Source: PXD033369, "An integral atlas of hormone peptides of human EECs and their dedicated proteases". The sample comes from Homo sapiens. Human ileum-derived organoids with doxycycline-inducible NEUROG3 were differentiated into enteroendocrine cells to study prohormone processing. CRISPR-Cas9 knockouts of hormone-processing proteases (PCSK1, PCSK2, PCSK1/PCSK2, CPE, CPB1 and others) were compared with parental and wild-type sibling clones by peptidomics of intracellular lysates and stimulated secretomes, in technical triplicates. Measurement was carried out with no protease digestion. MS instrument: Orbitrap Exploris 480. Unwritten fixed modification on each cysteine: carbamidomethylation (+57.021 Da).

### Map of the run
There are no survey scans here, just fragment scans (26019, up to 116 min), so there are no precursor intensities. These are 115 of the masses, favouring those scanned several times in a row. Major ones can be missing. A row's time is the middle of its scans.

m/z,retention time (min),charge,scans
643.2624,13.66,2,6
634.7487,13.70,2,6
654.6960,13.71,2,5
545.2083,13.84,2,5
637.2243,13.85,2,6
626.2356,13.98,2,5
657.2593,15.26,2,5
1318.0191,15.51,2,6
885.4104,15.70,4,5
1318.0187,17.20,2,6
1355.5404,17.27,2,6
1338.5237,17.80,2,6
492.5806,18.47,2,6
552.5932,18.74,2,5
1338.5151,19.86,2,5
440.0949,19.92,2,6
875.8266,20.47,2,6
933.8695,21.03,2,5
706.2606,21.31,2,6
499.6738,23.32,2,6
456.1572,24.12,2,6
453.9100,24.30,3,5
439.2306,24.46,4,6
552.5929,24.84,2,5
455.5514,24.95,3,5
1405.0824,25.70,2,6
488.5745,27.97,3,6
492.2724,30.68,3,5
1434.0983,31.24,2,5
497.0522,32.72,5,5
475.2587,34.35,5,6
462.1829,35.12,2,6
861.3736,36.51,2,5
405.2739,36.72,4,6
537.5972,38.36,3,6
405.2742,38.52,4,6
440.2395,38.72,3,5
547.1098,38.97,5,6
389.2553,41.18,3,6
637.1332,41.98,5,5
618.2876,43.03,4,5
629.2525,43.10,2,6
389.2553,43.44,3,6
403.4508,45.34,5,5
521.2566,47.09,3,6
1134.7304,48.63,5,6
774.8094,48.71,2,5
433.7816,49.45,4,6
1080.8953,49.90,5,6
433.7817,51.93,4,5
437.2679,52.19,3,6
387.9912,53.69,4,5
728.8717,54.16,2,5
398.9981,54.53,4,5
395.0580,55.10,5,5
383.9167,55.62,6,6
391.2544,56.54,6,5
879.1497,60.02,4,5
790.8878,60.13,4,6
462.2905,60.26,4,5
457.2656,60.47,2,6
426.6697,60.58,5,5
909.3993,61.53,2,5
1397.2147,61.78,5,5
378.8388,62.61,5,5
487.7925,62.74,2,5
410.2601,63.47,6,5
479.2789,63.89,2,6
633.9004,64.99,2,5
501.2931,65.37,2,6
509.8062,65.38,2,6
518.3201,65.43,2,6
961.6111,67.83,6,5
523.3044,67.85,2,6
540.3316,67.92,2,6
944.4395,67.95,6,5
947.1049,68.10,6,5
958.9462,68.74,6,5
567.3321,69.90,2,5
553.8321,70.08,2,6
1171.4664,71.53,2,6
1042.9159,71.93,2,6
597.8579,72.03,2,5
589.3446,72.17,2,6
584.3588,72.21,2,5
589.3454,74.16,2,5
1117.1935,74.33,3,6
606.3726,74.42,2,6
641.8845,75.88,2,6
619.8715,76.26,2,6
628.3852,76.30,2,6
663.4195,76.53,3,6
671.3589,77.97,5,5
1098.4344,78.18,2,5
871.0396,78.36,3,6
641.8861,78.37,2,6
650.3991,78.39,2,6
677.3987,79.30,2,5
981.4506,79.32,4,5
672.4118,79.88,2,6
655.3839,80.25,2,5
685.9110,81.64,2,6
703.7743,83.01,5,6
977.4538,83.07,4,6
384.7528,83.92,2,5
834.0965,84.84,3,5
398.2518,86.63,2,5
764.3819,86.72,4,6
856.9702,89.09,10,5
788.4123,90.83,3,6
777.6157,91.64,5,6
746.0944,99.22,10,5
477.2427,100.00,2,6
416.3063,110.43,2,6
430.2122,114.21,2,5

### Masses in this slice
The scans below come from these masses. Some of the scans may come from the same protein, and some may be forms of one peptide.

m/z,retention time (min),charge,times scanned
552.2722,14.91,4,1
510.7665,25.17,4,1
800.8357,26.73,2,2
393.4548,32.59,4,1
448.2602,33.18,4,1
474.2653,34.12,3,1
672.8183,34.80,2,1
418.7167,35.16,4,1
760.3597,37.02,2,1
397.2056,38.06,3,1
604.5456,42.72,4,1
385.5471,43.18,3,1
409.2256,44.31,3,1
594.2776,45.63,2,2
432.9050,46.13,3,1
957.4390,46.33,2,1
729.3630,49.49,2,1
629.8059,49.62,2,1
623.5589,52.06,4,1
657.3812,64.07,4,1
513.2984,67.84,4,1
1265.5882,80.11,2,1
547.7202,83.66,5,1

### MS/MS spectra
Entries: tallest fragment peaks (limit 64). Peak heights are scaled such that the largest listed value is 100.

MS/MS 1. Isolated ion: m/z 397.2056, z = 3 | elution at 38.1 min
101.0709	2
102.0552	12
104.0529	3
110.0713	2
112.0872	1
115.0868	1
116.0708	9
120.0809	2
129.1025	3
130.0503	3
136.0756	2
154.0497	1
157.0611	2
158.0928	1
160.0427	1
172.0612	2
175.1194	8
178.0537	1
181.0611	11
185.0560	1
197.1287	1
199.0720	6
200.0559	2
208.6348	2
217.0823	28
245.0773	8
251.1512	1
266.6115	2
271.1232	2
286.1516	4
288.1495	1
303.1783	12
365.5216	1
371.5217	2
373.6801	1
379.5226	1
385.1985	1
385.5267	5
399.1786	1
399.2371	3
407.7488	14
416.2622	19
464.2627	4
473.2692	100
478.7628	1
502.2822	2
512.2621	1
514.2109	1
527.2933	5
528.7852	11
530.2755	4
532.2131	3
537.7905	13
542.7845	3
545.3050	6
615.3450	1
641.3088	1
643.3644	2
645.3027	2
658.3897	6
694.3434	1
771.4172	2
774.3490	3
Fragment ions:
y7++: 473.2692
a2: 217.0823
y3: 416.2622
y6++: 407.7488
y8++: 537.7905
y2: 303.1783
E immonium: 102.0552
y8-H2O++: 528.7852
b2: 245.0773
y1: 175.1194
y5: 658.3897
y4: 545.3050
y4-H2O: 527.2933
y2-NH3: 286.1516
y7-H2O++: 464.2627
EMRL internal: 530.2755
y3-NH3: 399.2371
b6: 774.3490
M immonium: 104.0529
b5: 645.3027
b4++: 266.6115
y3++: 208.6348
Q immonium: 101.0709
y1-NH3: 158.0928
MR internal: 288.1495
R-NH3 immonium: 112.0872
b4-H2O: 514.2109
Rank 1: DEMRLELQR
Conf.: 99%

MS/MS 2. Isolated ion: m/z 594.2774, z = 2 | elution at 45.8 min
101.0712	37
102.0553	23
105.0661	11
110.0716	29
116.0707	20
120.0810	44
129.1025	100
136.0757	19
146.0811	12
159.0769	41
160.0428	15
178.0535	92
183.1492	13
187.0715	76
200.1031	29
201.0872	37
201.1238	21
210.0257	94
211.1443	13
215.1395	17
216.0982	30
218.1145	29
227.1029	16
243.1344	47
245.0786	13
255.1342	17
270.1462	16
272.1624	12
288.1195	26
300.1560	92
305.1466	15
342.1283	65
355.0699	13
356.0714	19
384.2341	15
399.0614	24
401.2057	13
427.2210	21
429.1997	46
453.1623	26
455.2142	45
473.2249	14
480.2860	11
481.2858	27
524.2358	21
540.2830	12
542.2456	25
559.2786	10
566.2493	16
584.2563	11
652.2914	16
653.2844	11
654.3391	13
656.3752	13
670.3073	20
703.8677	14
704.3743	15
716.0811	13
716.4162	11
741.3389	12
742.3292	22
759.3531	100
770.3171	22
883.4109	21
Fragment ions:
y7: 759.3531
b3: 300.1560
b2: 187.0715
PED internal: 342.1283
b4: 429.1997
PEDL internal: 455.2142
a2: 159.0769
y2-NH3: 201.0872
Q immonium: 101.0712
y2: 218.1145
y2-H2O: 200.1031
y3-NH3: 288.1195
PEDLS internal: 542.2456
E immonium: 102.0553
y7-NH3: 742.3292
b7: 770.3171
b8: 883.4109
PEDLSQ internal: 670.3073
y3: 305.1466
y4-NH3: 401.2057
a3: 272.1624
y7-H2O: 741.3389
Rank 1: DALEPEDLSQA
Conf.: 99%

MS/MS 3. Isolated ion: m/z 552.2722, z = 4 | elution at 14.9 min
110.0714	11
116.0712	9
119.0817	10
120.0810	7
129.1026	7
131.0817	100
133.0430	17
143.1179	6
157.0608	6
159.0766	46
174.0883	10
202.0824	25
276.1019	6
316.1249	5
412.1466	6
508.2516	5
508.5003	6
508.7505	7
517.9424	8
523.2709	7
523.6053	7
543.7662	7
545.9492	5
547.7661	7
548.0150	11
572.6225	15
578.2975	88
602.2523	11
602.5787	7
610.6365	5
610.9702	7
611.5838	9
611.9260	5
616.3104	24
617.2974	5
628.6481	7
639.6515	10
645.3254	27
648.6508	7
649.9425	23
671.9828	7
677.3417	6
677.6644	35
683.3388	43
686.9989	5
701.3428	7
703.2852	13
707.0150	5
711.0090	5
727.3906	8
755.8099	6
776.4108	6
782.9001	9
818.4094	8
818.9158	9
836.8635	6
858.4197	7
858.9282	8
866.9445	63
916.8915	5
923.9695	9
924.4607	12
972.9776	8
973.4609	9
Fragment ions:
a2: 131.0817
y15+++: 578.2975
y15++: 866.9445
b2: 159.0766
y18+++: 683.3388
y17+++: 645.3254
NS internal: 202.0824
y16+++: 616.3104
C(cam) immonium: 133.0430
prec-NH3++++: 548.0150
NS-CO internal: 174.0883
y14++ isotope: 818.9158
y13++: 782.9001
y16++: 923.9695
y14++: 818.4094
y15-NH3++ isotope: 858.9282
prec-H2O++++: 547.7661
F immonium: 120.0810
y15-NH3++: 858.4197
NSN internal: 316.1249
y19+++: 707.0150
y14+++: 545.9492
Rank 1: SANSNPAMAPRERKAGCKNF
Conf.: 90%

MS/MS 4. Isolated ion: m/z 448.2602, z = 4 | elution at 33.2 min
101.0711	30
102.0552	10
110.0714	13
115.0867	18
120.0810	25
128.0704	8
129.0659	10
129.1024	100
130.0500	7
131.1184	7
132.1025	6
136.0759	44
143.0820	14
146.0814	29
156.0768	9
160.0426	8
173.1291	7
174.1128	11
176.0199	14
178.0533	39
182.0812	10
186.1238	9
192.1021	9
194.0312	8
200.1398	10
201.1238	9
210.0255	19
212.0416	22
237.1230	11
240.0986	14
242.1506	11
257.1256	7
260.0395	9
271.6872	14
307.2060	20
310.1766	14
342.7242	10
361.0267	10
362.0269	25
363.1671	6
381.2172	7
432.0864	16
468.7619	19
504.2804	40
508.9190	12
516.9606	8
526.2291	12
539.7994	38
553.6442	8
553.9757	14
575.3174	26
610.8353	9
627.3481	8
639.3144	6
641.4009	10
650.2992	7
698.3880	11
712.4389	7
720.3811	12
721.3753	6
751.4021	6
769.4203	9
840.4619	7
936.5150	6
Fragment ions:
Y immonium: 136.0759
y9++: 504.2804
y10++: 539.7994
Q immonium: 101.0711
y11++: 575.3174
y8++: 468.7619
y2: 310.1766
b2: 242.1506
E immonium: 102.0552
y1: 182.0812
b6: 641.4009
y12++: 610.8353
y15+++: 516.9606
b7: 712.4389
y3: 381.2172
y6: 751.4021
y8: 936.5150
Rank 1: LQKSLAAAAGKQELAKY
Conf.: 99%

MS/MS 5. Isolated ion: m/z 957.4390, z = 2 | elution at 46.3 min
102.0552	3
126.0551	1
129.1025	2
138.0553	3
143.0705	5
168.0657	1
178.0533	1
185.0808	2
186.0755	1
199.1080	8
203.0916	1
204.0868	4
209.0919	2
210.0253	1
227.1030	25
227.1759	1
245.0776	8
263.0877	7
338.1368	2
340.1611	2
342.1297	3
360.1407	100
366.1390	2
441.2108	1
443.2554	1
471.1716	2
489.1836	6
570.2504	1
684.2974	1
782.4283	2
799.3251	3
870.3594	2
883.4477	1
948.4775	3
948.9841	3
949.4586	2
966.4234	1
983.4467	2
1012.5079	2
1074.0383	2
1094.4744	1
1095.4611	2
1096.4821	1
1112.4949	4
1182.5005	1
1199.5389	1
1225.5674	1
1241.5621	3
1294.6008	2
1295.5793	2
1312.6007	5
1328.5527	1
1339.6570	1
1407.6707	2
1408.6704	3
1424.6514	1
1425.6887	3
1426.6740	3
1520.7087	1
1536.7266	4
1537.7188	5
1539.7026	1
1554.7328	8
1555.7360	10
Fragment ions:
y3: 360.1407
EP internal: 227.1030
b14 isotope: 1555.7360
y2-H2O: 245.0776
b14: 1554.7328
EP-CO internal: 199.1080
y2: 263.0877
y4: 489.1836
b14-H2O isotope: 1537.7188
b12: 1312.6007
b14-H2O: 1536.7266
y3-H2O: 342.1297
b13: 1425.6887
E immonium: 102.0552
b13-NH3: 1408.6704
b11: 1241.5621
b12-NH3: 1295.5793
y4-H2O: 471.1716
b13-H2O: 1407.6707
PNQ internal: 340.1611
b12-H2O: 1294.6008
EP-H2O internal: 209.0919
b8: 883.4477
b2: 227.1759
PNQTEN internal: 684.2974
PNQTE internal: 570.2504
PNQT internal: 441.2108
b4: 443.2554
Rank 1: LLSEPNQTENDALEPED
Conf.: 99%

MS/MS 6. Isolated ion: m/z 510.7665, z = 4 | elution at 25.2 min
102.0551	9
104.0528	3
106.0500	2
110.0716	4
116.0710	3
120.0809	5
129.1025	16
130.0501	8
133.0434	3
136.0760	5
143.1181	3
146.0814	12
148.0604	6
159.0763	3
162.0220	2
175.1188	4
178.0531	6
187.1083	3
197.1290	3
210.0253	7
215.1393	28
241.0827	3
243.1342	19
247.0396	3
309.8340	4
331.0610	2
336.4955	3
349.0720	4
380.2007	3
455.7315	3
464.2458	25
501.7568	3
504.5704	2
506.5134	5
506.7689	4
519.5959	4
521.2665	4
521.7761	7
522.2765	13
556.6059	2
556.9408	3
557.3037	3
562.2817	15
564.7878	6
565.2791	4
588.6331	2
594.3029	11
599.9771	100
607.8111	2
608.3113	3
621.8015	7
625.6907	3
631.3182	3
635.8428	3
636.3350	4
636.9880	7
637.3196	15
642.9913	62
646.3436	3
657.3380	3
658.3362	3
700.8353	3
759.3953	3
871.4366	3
Fragment ions:
y16+++: 599.9771
y17+++: 642.9913
a2: 215.1393
y8++: 464.2458
b2: 243.1342
y15+++: 562.2817
E immonium: 102.0551
y11++: 621.8015
y10++: 564.7878
prec-NH3++++: 506.5134
y14+++: 519.5959
prec-NH3++++ isotope: 506.7689
y9++: 521.2665
y8+++: 309.8340
y1: 175.1188
y13++: 700.8353
y6: 759.3953
y6++: 380.2007
M immonium: 104.0528
y8-NH3++: 455.7315
SA internal: 159.0763
Rank 1: LELQRSANSNPAMAPRER
Conf.: 99%

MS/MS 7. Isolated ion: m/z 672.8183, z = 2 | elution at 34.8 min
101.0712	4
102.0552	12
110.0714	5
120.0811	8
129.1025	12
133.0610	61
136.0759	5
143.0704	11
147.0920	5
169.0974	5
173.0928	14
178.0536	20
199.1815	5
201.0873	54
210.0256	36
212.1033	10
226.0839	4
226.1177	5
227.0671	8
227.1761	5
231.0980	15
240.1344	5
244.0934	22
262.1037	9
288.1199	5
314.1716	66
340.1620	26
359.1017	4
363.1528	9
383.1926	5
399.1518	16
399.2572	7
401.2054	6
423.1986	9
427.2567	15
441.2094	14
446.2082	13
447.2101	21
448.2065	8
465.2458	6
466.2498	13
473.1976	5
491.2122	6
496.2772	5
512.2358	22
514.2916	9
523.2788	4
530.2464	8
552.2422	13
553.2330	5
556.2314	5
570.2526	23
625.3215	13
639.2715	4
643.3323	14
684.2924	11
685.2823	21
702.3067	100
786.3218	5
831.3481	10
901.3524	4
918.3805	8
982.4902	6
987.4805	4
Fragment ions:
y6: 702.3067
b3: 314.1716
y1: 133.0610
b2: 201.0873
PNQ internal: 340.1620
PNQTE internal: 570.2526
y2-H2O: 244.0934
y6-NH3: 685.2823
TE internal: 231.0980
b4: 427.2567
PNQT internal: 441.2094
b6: 643.3323
a2: 173.0928
b6-H2O: 625.3215
E immonium: 102.0552
y6-H2O: 684.2924
PN internal: 212.1033
y7: 831.3481
y3: 363.1528
b5: 514.2916
y2: 262.1037
y8: 918.3805
b9: 982.4902
y4: 491.2122
b5-H2O: 496.2772
y4-H2O: 473.1976
LL-CO internal: 199.1815
LL internal: 227.1761
y8-NH3: 901.3524
Q immonium: 101.0712
Rank 1: AELLSEPNQTEN
Conf.: 99%

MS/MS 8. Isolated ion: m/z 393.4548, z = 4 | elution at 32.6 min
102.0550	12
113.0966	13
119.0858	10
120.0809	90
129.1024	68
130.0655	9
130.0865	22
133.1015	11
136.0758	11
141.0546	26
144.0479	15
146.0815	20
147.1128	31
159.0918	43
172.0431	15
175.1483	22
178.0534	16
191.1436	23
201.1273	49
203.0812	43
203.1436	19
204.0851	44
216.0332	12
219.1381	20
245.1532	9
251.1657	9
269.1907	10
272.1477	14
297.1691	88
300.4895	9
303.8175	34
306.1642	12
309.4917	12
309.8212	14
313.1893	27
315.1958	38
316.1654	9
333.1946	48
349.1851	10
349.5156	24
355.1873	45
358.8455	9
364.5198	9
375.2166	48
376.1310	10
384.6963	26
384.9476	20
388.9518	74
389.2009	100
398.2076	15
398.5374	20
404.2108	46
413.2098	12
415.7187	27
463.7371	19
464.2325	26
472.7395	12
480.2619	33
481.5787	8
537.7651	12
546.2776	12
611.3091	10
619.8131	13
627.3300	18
Fragment ions:
prec-NH3++++: 389.2009
F immonium: 120.0809
prec-H2O++++: 388.9518
y1-H2O: 129.1024
y2: 333.1946
W immonium: 159.0918
y3: 480.2619
y1: 147.1128
b7++: 415.7187
b8-NH3++: 464.2325
y1-NH3: 130.0865
b8-H2O++: 463.7371
y4: 627.3300
b10++: 619.8131
a1: 102.0550
b9-NH3++: 537.7651
b8++: 472.7395
b9++: 546.2776
y2-NH3: 316.1654
b9+++: 364.5198
Rank 1: ERKAGCKNFFWK
Conf.: 90%

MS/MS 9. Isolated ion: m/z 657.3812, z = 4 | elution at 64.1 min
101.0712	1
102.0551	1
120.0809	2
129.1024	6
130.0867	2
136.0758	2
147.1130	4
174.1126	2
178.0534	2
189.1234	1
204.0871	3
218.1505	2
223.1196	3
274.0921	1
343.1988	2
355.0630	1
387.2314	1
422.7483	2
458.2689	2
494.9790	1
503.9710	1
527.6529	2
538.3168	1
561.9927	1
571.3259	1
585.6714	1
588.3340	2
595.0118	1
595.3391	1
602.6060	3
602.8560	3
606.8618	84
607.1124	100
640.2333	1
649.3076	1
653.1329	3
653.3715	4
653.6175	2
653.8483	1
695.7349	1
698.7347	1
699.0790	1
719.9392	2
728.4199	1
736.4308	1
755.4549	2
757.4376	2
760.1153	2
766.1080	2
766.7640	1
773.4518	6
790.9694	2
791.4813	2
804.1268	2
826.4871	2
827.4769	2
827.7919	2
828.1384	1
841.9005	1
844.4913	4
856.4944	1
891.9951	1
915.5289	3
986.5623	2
Fragment ions:
y22++++ isotope: 607.1124
y22++++: 606.8618
y7: 773.4518
y1-H2O: 129.1024
y8: 844.4913
y1: 147.1130
y9: 915.5289
b23+++: 827.4769
F immonium: 120.0809
y8++: 422.7483
y2: 218.1505
y15++: 757.4376
y1-NH3: 130.0867
y7-H2O: 755.4549
y10: 986.5623
y5: 588.3340
y8-H2O: 826.4871
y9++: 458.2689
b15+++: 571.3259
y7++: 387.2314
b15++: 856.4944
Q immonium: 101.0712
b16+++: 595.0118
b16++: 891.9951
E immonium: 102.0551
Rank 1: SDPRLRQFLQKSLAAAAGKQELAK
Conf.: 90%

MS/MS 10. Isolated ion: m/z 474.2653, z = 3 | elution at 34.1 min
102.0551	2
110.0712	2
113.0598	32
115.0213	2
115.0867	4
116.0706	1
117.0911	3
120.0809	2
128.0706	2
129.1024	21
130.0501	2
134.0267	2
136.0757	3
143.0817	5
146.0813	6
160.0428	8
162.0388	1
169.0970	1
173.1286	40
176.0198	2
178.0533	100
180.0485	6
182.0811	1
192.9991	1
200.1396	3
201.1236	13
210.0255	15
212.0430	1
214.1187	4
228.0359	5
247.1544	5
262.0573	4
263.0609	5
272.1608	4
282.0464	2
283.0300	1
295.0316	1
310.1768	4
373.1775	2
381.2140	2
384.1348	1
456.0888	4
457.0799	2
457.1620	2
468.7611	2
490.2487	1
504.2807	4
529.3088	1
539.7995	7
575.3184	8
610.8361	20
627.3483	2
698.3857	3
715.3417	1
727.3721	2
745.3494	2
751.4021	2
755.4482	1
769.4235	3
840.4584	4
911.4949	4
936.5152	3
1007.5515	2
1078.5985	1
Relative to scan 4, this peptide measures about 369.24 Da lighter. Shared peaks include scan 4's y3, y6, y8, y8++, y9++, y10++, y11++ and y12++. Moved by the same mass: scan 4's b6 to 272.1608 (b3 here).
Fragment ions:
a2: 173.1286
y12++: 610.8361
b2: 201.1236
y11++: 575.3184
y10++: 539.7995
y9++: 504.2807
y2: 310.1768
AAA internal: 214.1187
b3: 272.1608
Y immonium: 136.0757
y8: 936.5152
E immonium: 102.0551
y9: 1007.5515
y8++: 468.7611
y6: 751.4021
y3: 381.2140
y10: 1078.5985
y1: 182.0811
Rank 1: SLAAAAGKQELAKY
Conf.: 99%

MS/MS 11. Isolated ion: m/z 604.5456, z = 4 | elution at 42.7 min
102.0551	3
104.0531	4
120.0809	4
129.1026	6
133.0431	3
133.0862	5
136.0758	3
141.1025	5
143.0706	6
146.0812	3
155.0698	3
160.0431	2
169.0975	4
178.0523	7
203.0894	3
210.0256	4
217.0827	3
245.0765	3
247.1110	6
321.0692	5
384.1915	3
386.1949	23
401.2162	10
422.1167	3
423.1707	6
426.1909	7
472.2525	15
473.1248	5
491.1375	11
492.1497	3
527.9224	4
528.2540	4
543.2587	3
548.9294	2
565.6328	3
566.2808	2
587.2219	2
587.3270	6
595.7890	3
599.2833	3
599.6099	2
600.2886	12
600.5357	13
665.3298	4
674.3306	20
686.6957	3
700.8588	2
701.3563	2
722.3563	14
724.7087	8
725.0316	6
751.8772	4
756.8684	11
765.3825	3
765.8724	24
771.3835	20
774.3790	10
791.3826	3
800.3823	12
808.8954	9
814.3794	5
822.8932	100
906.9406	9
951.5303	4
Fragment ions:
b14++: 822.8932
b13++: 765.8724
y7++: 386.1949
y6: 674.3306
y7: 771.3835
y4: 472.2525
b12++: 722.3563
prec-NH3++++ isotope: 600.5357
prec-NH3++++: 600.2886
b13-H2O++: 756.8684
y3: 401.2162
b16++: 906.9406
PA-CO internal: 141.1025
b14-NH3++: 814.3794
M immonium: 104.0531
PA internal: 169.0975
b11++: 665.3298
b2: 245.0765
E immonium: 102.0551
y3-NH3: 384.1915
a2: 217.0827
b14+++: 548.9294
Rank 1: DEMRLELQRSANSNPAMAPRE
Conf.: 90%

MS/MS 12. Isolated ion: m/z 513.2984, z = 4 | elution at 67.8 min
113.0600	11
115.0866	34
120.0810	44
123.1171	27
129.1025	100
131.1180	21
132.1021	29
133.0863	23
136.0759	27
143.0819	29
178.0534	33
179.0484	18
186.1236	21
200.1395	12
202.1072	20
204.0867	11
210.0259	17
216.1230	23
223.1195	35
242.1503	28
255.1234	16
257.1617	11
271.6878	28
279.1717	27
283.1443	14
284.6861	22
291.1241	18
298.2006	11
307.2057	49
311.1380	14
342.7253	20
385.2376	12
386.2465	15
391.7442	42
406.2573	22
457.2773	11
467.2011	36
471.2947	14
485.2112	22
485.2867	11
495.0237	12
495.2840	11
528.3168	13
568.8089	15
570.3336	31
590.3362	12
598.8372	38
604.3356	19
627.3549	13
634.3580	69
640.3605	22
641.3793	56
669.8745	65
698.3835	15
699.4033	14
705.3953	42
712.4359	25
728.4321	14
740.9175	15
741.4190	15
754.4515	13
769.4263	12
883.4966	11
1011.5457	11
Compared with scan 4, the neutral mass is about 260.15 Da heavier. The peaks in common include scan 4's b2 and b7. Moved by the same mass, divided by the ion's charge: that scan's y2 to 570.3336 (y4 here), y6 to 1011.5457 (y8 here), y8++ to 598.8372 (y10++ here), y9++ to 634.3580 (y11++ here), y10++ to 669.8745 (y12++ here).
Fragment ions:
y11++: 634.3580
y12++: 669.8745
F immonium: 120.0810
y10++: 598.8372
y4: 570.3336
y1: 132.1021
b2: 242.1503
y2: 279.1717
Y immonium: 136.0759
b7: 712.4359
b18+++: 640.3605
b15++ isotope: 741.4190
b15++: 740.9175
y6: 754.4515
b4: 457.2773
AGK internal: 257.1617
y7: 883.4966
y8: 1011.5457
Rank 1: LQKSLAAAAGKQELAKYFL
Conf.: 99%

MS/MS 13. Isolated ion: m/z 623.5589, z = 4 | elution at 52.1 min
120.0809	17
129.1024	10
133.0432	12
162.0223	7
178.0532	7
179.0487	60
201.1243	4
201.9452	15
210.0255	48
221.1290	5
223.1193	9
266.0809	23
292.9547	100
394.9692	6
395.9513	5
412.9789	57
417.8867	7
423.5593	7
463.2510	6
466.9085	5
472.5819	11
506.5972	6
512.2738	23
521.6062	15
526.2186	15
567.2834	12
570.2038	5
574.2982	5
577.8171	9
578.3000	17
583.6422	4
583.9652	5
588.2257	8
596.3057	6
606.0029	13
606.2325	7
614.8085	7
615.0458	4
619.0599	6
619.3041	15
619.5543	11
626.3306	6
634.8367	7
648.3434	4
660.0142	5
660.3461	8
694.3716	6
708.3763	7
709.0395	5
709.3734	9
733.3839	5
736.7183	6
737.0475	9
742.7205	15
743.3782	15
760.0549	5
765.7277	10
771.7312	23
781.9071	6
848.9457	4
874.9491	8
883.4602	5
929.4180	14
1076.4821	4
Fragment ions:
y1: 179.0487
b19+++: 771.7312
y2: 266.0809
F immonium: 120.0809
b18+++: 742.7205
b13+++: 521.6062
prec-NH3++++: 619.3041
y7: 929.4180
C(cam) immonium: 133.0432
prec-NH3++++ isotope: 619.5543
b12+++: 472.5819
b10++: 577.8171
b17+++ isotope: 709.3734
b14++: 874.9491
b16+++ isotope: 660.3461
b12++: 708.3763
b11+++: 423.5593
b11++: 634.8367
prec-H2O++++: 619.0599
b15+++: 626.3306
b13++: 781.9071
b17+++: 709.0395
b16+++: 660.0142
y8: 1076.4821
Rank 1: APRERKAGCKNFFWKTFTSC
Conf.: 99%

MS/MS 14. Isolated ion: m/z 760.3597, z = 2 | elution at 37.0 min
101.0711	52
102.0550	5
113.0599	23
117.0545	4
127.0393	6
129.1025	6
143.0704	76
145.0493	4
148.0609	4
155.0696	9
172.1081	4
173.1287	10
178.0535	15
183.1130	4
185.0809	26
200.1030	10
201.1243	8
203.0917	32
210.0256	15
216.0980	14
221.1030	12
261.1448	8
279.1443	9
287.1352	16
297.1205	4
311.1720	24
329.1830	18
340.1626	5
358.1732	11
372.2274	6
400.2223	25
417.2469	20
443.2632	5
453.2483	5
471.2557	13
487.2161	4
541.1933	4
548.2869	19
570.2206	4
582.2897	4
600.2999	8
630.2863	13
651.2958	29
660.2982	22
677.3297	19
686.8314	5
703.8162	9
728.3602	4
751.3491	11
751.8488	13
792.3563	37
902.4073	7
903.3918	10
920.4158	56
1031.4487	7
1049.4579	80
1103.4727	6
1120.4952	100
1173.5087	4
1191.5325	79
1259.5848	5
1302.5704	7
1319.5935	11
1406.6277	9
Fragment ions:
y9: 1120.4952
y8: 1049.4579
y10: 1191.5325
y7: 920.4158
Q immonium: 101.0711
y6: 792.3563
y11-H2O++: 651.2958
b4: 400.2223
b3-H2O: 311.1720
y11++: 660.2982
y3: 417.2469
y5: 677.3297
y4: 548.2869
b3: 329.1830
SQA internal: 287.1352
SQ internal: 216.0980
prec-NH3++: 751.8488
b11++: 630.2863
b5: 471.2557
SQAA internal: 358.1732
y11: 1319.5935
prec-H2O++: 751.3491
a2: 173.1287
y7-NH3: 903.3918
QA internal: 200.1030
y12: 1406.6277
y12++: 703.8162
b2: 201.1243
y2: 261.1448
b6: 600.2999
y11-NH3: 1302.5704
y8-H2O: 1031.4487
y7-H2O: 902.4073
a4: 372.2274
b10: 1103.4727
E immonium: 102.0550
b12++: 686.8314
b5-H2O: 453.2483
a5: 443.2632
b7: 728.3602
y1: 148.0609
QA-CO internal: 172.1081
b6-H2O: 582.2897
b2-H2O: 183.1130
Rank 1: LSQAAEQDEMRLE
Conf.: 99%

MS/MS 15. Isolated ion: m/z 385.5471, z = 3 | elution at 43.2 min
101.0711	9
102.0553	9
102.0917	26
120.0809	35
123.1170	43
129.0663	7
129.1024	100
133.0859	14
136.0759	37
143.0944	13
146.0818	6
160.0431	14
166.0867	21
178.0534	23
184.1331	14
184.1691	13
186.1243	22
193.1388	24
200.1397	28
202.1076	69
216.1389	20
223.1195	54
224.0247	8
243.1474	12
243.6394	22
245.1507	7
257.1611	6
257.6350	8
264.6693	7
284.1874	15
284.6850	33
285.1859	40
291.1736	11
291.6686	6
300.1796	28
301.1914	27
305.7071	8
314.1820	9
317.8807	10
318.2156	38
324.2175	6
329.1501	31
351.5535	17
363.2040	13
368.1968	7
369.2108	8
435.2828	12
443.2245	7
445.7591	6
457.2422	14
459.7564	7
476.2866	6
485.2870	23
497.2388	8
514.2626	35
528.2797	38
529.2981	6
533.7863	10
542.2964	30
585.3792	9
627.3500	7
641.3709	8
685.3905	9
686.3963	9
Fragment ions:
y4: 528.2797
Y immonium: 136.0759
b3-H2O++: 120.0809
b5: 514.2626
y2: 329.1501
y9++: 542.2964
y1: 166.0867
y3: 457.2422
AKY internal: 363.2040
y9-NH3++: 533.7863
a2: 101.0711
E immonium: 102.0553
GKQ internal: 314.1820
b5-NH3: 497.2388
b5++: 257.6350
y5: 641.3709
b4-NH3: 368.1968
b6: 627.3500
GKQE internal: 443.2245
b2: 129.0663
LAKY internal: 476.2866
b3: 257.1611
Rank 1: AGKQELAKYF
Conf.: 99%

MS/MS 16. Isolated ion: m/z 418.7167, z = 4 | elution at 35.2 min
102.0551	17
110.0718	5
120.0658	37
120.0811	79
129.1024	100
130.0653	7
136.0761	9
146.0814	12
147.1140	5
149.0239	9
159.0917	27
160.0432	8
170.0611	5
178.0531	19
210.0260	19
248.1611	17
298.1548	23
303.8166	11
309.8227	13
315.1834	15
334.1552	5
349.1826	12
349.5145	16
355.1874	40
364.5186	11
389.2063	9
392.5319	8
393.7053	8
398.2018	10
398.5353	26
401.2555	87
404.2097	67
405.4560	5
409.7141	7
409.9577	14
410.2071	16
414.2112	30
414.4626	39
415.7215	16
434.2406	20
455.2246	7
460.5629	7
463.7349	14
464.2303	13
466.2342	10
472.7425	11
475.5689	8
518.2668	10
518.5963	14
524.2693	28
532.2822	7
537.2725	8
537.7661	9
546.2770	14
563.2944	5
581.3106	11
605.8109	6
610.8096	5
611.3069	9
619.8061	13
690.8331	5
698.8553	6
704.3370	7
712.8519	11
Compared with scan 8, the neutral mass is about 101.05 Da heavier. Shared peaks include scan 8's b7++, b8++, b9++, b9+++ and b10++. Moved by the same mass: scan 8's y1 to 248.1611 (y2 here), y2 to 434.2406 (y3 here), y3 to 581.3106 (y4 here).
Fragment ions:
F immonium: 120.0811
prec-NH3++++: 414.4626
y1: 120.0658
prec-H2O++++: 414.2112
W immonium: 159.0917
y3: 434.2406
a1: 102.0551
y2: 248.1611
b7++: 415.7215
b12+++ isotope: 518.5963
b9++: 546.2770
b8-H2O++: 463.7349
b10++: 619.8061
b8-NH3++: 464.2303
b11++: 712.8519
b9+++: 364.5186
b8++: 472.7425
y4: 581.3106
b12+++: 518.2668
b9-NH3++: 537.7661
b11+++: 475.5689
b9-H2O++: 537.2725
b11-NH3++: 704.3370
b10-H2O++: 610.8096
y4-H2O: 563.2944
Rank 1: ERKAGCKNFFWKT
Conf.: 99%

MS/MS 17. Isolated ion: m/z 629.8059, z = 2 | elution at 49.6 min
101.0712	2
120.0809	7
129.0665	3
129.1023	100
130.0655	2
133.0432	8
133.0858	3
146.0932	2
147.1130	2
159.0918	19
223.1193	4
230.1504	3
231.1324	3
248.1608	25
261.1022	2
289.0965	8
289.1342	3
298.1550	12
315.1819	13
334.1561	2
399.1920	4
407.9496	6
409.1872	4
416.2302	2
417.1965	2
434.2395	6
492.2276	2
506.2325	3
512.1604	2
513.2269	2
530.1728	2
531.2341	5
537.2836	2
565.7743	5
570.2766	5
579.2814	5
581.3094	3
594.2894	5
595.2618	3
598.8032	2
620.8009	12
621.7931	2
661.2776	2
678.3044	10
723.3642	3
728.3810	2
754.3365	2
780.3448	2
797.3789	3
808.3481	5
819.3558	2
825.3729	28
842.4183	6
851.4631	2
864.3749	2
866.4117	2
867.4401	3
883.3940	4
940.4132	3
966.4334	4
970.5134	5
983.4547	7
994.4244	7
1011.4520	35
Compared with scan 16, the neutral mass is about 413.24 Da lighter. Shared peaks include scan 16's y2, y3 and y4. Moved by the same mass, divided by the ion's charge: that scan's b11++ to 506.2325 (b8++ here).
Fragment ions:
b8: 1011.4520
b7: 825.3729
y2: 248.1608
W immonium: 159.0918
WK internal: 315.1819
prec-H2O++: 620.8009
b6: 678.3044
b3: 289.0965
C(cam) immonium: 133.0432
a8: 983.4547
b8-NH3: 994.4244
F immonium: 120.0809
y3: 434.2395
y6: 842.4183
y9++: 594.2894
b9++: 570.2766
b7-NH3: 808.3481
y8++: 565.7743
y7: 970.5134
b5: 531.2341
NFF internal: 409.1872
CK internal: 289.1342
y2-H2O: 230.1504
a7: 797.3789
b2: 129.0665
y4: 581.3094
y2-NH3: 231.1324
b8++: 506.2325
FW internal: 334.1561
y5: 728.3810
b6-NH3: 661.2776
KNFF internal: 537.2836
a3: 261.1022
y3-H2O: 416.2302
a2: 101.0712
b4: 417.1965
b5-H2O: 513.2269
Rank 1: AGCKNFFWKT
Conf.: 99%

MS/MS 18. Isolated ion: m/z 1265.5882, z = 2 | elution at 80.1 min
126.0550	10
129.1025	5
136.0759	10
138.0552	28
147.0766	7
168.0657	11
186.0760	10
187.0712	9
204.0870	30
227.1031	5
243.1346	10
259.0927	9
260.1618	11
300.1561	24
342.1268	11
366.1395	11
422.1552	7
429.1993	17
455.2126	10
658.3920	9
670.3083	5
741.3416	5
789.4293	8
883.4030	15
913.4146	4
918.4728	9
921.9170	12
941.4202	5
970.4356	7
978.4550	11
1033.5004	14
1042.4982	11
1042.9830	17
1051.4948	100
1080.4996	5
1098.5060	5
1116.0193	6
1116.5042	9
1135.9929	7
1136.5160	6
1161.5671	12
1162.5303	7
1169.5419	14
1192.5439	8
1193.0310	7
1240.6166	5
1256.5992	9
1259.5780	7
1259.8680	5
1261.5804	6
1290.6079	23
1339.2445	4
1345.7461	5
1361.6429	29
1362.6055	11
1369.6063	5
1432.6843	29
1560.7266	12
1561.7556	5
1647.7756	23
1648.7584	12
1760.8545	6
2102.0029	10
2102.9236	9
Compared with scan 2, this peptide measures about 1342.62 Da heavier. Shared peaks include that scan's b2, b3, b4 and b8. Moved by the same mass: scan 2's y2 to 1560.7266 (y13 here), y3 to 1647.7756 (y14 here), y7 to 2102.0029 (y18 here).
Fragment ions:
y18++: 1051.4948
y12: 1432.6843
y11: 1361.6429
b3: 300.1561
y14: 1647.7756
y10: 1290.6079
b4: 429.1993
y18-NH3++: 1042.9830
b8: 883.4030
y8: 1033.5004
b11: 1169.5419
y9: 1161.5671
y13: 1560.7266
y18-H2O++: 1042.4982
y2: 260.1618
y2-NH3: 243.1346
y18: 2102.0029
PEDL internal: 455.2126
y5: 658.3920
y7: 918.4728
b2: 187.0712
prec-H2O++: 1256.5992
b21++: 1192.5439
y6: 789.4293
b9: 970.4356
b20++: 1135.9929
y1: 147.0766
y19++: 1116.0193
y15: 1760.8545
PEDLSQ internal: 670.3083
b10: 1098.5060
b10-H2O: 1080.4996
EP internal: 227.1031
b13: 1369.6063
Rank 1: DALEPEDLSQAAEQDEMRLELQ
Conf.: 99%

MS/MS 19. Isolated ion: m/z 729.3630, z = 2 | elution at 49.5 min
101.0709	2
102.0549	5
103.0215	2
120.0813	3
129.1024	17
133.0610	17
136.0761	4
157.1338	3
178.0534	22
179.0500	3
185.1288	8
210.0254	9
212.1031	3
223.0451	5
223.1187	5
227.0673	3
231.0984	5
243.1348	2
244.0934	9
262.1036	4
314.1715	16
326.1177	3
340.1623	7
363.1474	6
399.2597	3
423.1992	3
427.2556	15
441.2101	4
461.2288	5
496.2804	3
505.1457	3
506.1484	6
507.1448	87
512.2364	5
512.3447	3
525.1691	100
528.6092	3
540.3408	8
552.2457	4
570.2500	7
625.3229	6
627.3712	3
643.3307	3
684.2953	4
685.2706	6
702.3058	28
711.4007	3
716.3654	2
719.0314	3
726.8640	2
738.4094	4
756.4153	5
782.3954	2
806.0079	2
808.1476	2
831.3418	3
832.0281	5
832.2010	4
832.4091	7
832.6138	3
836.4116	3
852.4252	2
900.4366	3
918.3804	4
Against scan 7, this peptide measures about 113.09 Da heavier. The peaks in common include that scan's y1, y2, y3, y6, y7 and y8. Moved by the same mass: scan 7's b2 to 314.1715 (b3 here), b3 to 427.2556 (b4 here), b4 to 540.3408 (b5 here), b5 to 627.3712 (b6 here), b6 to 756.4153 (b7 here).
Fragment ions:
y6: 702.3058
y1: 133.0610
b3: 314.1715
b4: 427.2556
y2-H2O: 244.0934
b5: 540.3408
b2: 185.1288
PNQTE internal: 570.2500
PNQ internal: 340.1623
y3: 363.1474
b7: 756.4153
E immonium: 102.0549
b7-H2O: 738.4094
PNQT internal: 441.2101
y6-H2O: 684.2953
y2: 262.1036
y8: 918.3804
a4: 399.2597
a5: 512.3447
y7: 831.3418
b6: 627.3712
a2: 157.1338
Q immonium: 101.0709
Rank 1: LAELLSEPNQTEN
Conf.: 99%

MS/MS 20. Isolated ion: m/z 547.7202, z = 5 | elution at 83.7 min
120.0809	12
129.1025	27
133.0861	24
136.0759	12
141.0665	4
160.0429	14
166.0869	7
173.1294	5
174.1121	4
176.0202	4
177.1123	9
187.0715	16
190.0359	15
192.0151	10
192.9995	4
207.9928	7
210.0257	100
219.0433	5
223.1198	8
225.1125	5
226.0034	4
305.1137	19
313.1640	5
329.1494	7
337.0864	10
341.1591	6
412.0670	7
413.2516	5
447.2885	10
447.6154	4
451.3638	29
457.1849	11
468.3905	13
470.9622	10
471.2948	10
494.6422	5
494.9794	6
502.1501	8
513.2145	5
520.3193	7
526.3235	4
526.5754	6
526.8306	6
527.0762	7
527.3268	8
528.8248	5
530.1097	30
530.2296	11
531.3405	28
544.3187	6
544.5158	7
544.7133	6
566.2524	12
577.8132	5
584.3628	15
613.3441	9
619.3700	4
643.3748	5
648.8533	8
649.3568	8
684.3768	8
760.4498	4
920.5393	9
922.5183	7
Fragment ions:
b9++: 584.3628
F immonium: 120.0809
Y immonium: 136.0759
y11++: 613.3441
y12++ isotope: 649.3568
y13++: 684.3768
y12++: 648.8533
y2: 329.1494
prec-NH3^5 isotope: 544.5158
b8++: 520.3193
y1: 166.0869
prec-NH3^5: 544.3187
prec-NH3^5 2nd isotope: 544.7133
y10++: 577.8132
b10-NH3++: 619.3700
Rank 1: PRLRQFLQKSLAAAAGKQELAKYF
Conf.: 90%

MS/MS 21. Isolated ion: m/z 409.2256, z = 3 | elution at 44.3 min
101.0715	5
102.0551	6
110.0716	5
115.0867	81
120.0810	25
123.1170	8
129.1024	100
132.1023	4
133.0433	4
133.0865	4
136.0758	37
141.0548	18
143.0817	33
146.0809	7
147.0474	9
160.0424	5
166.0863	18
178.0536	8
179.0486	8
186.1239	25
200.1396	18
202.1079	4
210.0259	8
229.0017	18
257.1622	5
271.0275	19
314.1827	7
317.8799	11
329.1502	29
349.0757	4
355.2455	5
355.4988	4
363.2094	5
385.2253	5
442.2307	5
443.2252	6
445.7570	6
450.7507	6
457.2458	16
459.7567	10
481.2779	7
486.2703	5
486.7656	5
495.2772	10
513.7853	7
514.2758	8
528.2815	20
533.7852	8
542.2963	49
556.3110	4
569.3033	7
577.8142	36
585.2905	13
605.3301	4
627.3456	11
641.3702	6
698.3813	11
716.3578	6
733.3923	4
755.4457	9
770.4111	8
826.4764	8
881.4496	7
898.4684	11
Relative to scan 15, this peptide measures about 71.04 Da heavier. The peaks in common include that scan's y1, y2, y3, y4, y5 and y9++. Shifted by that mass: that scan's b6 to 698.3813 (b7 here).
Fragment ions:
a2: 115.0867
y9++: 542.2963
Y immonium: 136.0758
y10++: 577.8142
b2: 143.0817
y2: 329.1502
GK internal: 186.1239
F immonium: 120.0810
y4: 528.2815
y1: 166.0863
AK internal: 200.1396
y3: 457.2458
b7: 698.3813
y7: 898.4684
y9-NH3++: 533.7852
y6: 770.4111
y10-NH3++: 569.3033
y7-NH3: 881.4496
GKQ internal: 314.1827
y8++: 513.7853
y5: 641.3702
E immonium: 102.0551
GKQE internal: 443.2252
KQ internal: 257.1622
QELA internal: 442.2307
Q immonium: 101.0715
Rank 1: AAGKQELAKYF
Conf.: 99%

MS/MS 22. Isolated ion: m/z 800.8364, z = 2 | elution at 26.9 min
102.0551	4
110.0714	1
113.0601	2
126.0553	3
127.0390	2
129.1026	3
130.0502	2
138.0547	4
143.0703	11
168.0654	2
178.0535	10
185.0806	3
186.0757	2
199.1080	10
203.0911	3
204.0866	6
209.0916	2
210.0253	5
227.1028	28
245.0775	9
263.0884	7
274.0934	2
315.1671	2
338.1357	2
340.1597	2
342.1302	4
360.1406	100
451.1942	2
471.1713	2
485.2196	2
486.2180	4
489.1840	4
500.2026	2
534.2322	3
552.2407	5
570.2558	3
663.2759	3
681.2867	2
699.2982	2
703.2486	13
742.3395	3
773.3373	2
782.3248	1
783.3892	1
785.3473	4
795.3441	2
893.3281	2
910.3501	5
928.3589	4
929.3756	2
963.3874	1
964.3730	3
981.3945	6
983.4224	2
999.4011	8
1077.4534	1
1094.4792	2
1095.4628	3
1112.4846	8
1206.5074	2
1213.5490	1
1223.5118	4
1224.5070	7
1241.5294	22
Against scan 5, the neutral mass is about 313.21 Da lighter. Recurring here: scan 5's y2, y3 and y4. Shifted by that mass: scan 5's b8 to 570.2558 (b5 here), b11 to 928.3589 (b8 here), b12 to 999.4011 (b9 here), b13 to 1112.4846 (b10 here), b14 to 1241.5294 (b11 here).
Fragment ions:
y3: 360.1406
b2: 227.1028
b11: 1241.5294
a2: 199.1080
y2-H2O: 245.0775
b10: 1112.4846
b9: 999.4011
b11-NH3: 1224.5070
y2: 263.0884
b9-H2O: 981.3945
b5-H2O: 552.2407
b8-H2O: 910.3501
b11-H2O: 1223.5118
a1: 102.0551
y4: 489.1840
b8: 928.3589
y3-H2O: 342.1302
b5: 570.2558
b10-NH3: 1095.4628
b10-H2O: 1094.4792
PNQ internal: 340.1597
y4-H2O: 471.1713
b6-H2O: 681.2867
b2-H2O: 209.0916
b4-H2O: 451.1942
b6: 699.2982
Rank 1: EPNQTENDALEPED
Conf.: 99%

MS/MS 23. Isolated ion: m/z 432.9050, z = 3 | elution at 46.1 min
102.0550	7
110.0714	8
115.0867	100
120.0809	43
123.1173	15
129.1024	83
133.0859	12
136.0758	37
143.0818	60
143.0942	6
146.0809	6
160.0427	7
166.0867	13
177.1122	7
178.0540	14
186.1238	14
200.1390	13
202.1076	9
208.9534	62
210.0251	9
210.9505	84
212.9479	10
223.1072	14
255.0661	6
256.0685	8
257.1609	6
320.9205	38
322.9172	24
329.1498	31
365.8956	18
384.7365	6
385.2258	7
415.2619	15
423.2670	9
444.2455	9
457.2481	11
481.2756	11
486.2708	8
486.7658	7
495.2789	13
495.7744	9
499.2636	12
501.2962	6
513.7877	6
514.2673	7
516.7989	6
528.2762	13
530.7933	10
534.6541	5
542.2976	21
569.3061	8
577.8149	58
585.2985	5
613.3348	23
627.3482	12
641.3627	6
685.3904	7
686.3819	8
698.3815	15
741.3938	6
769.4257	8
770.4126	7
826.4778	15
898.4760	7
Against scan 21, this peptide measures about 71.04 Da heavier. Recurring here: that scan's y3, y4, y5, y6, y7, y8++, y9++ and y10++. Moved by the same mass: that scan's b7 to 769.4257 (b8 here).
Fragment ions:
a2: 115.0867
b2: 143.0818
y10++: 577.8149
F immonium: 120.0809
Y immonium: 136.0758
y2: 329.1498
y11++: 613.3348
y9++: 542.2976
a3: 186.1238
y1: 166.0867
y4: 528.2762
AK internal: 200.1390
y3: 457.2481
b8: 769.4257
y10-NH3++: 569.3061
y6: 770.4126
y7: 898.4760
E immonium: 102.0550
y8++: 513.7877
KQ internal: 257.1609
y5: 641.3627
Rank 1: AAAGKQELAKYF
Conf.: 99%

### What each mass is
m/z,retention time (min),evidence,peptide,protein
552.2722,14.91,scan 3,SANSNPAMAPRERKAGCKNF,SST
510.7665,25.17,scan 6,LELQRSANSNPAMAPRER,SST
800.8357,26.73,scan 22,EPNQTENDALEPED,SST
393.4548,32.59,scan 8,ERKAGCKNFFWK,SST
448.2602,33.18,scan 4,LQKSLAAAAGKQELAKY,SST
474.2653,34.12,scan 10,SLAAAAGKQELAKY,SST
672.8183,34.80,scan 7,AELLSEPNQTEN,SST
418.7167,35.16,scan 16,ERKAGCKNFFWKT,SST
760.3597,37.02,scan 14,LSQAAEQDEMRLE,SST
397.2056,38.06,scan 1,DEMRLELQR,SST
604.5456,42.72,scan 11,DEMRLELQRSANSNPAMAPRE,SST
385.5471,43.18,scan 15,AGKQELAKYF,SST
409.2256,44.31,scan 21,AAGKQELAKYF,SST
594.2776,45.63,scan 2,DALEPEDLSQA,SST
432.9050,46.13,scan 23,AAAGKQELAKYF,SST
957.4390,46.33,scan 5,LLSEPNQTENDALEPED,SST
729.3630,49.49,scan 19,LAELLSEPNQTEN,SST
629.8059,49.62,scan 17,AGCKNFFWKT,SST
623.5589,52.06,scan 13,APRERKAGCKNFFWKTFTSC,SST
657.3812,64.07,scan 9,SDPRLRQFLQKSLAAAAGKQELAK,SST
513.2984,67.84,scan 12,LQKSLAAAAGKQELAKYFL,SST
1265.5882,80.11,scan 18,DALEPEDLSQAAEQDEMRLELQ,SST
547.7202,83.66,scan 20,PRLRQFLQKSLAAAAGKQELAKYF,SST

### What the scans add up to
- Scans 1, 2, 3, 4, 5, 6, 7, 8, 9, 10, 11, 12, 13, 14, 15, 16, 17, 18, 19, 20, 21, 22 and 23: 23 peptides of Somatostatin (SST, P61278). These scans cover residues 27-116 of its 116 residues.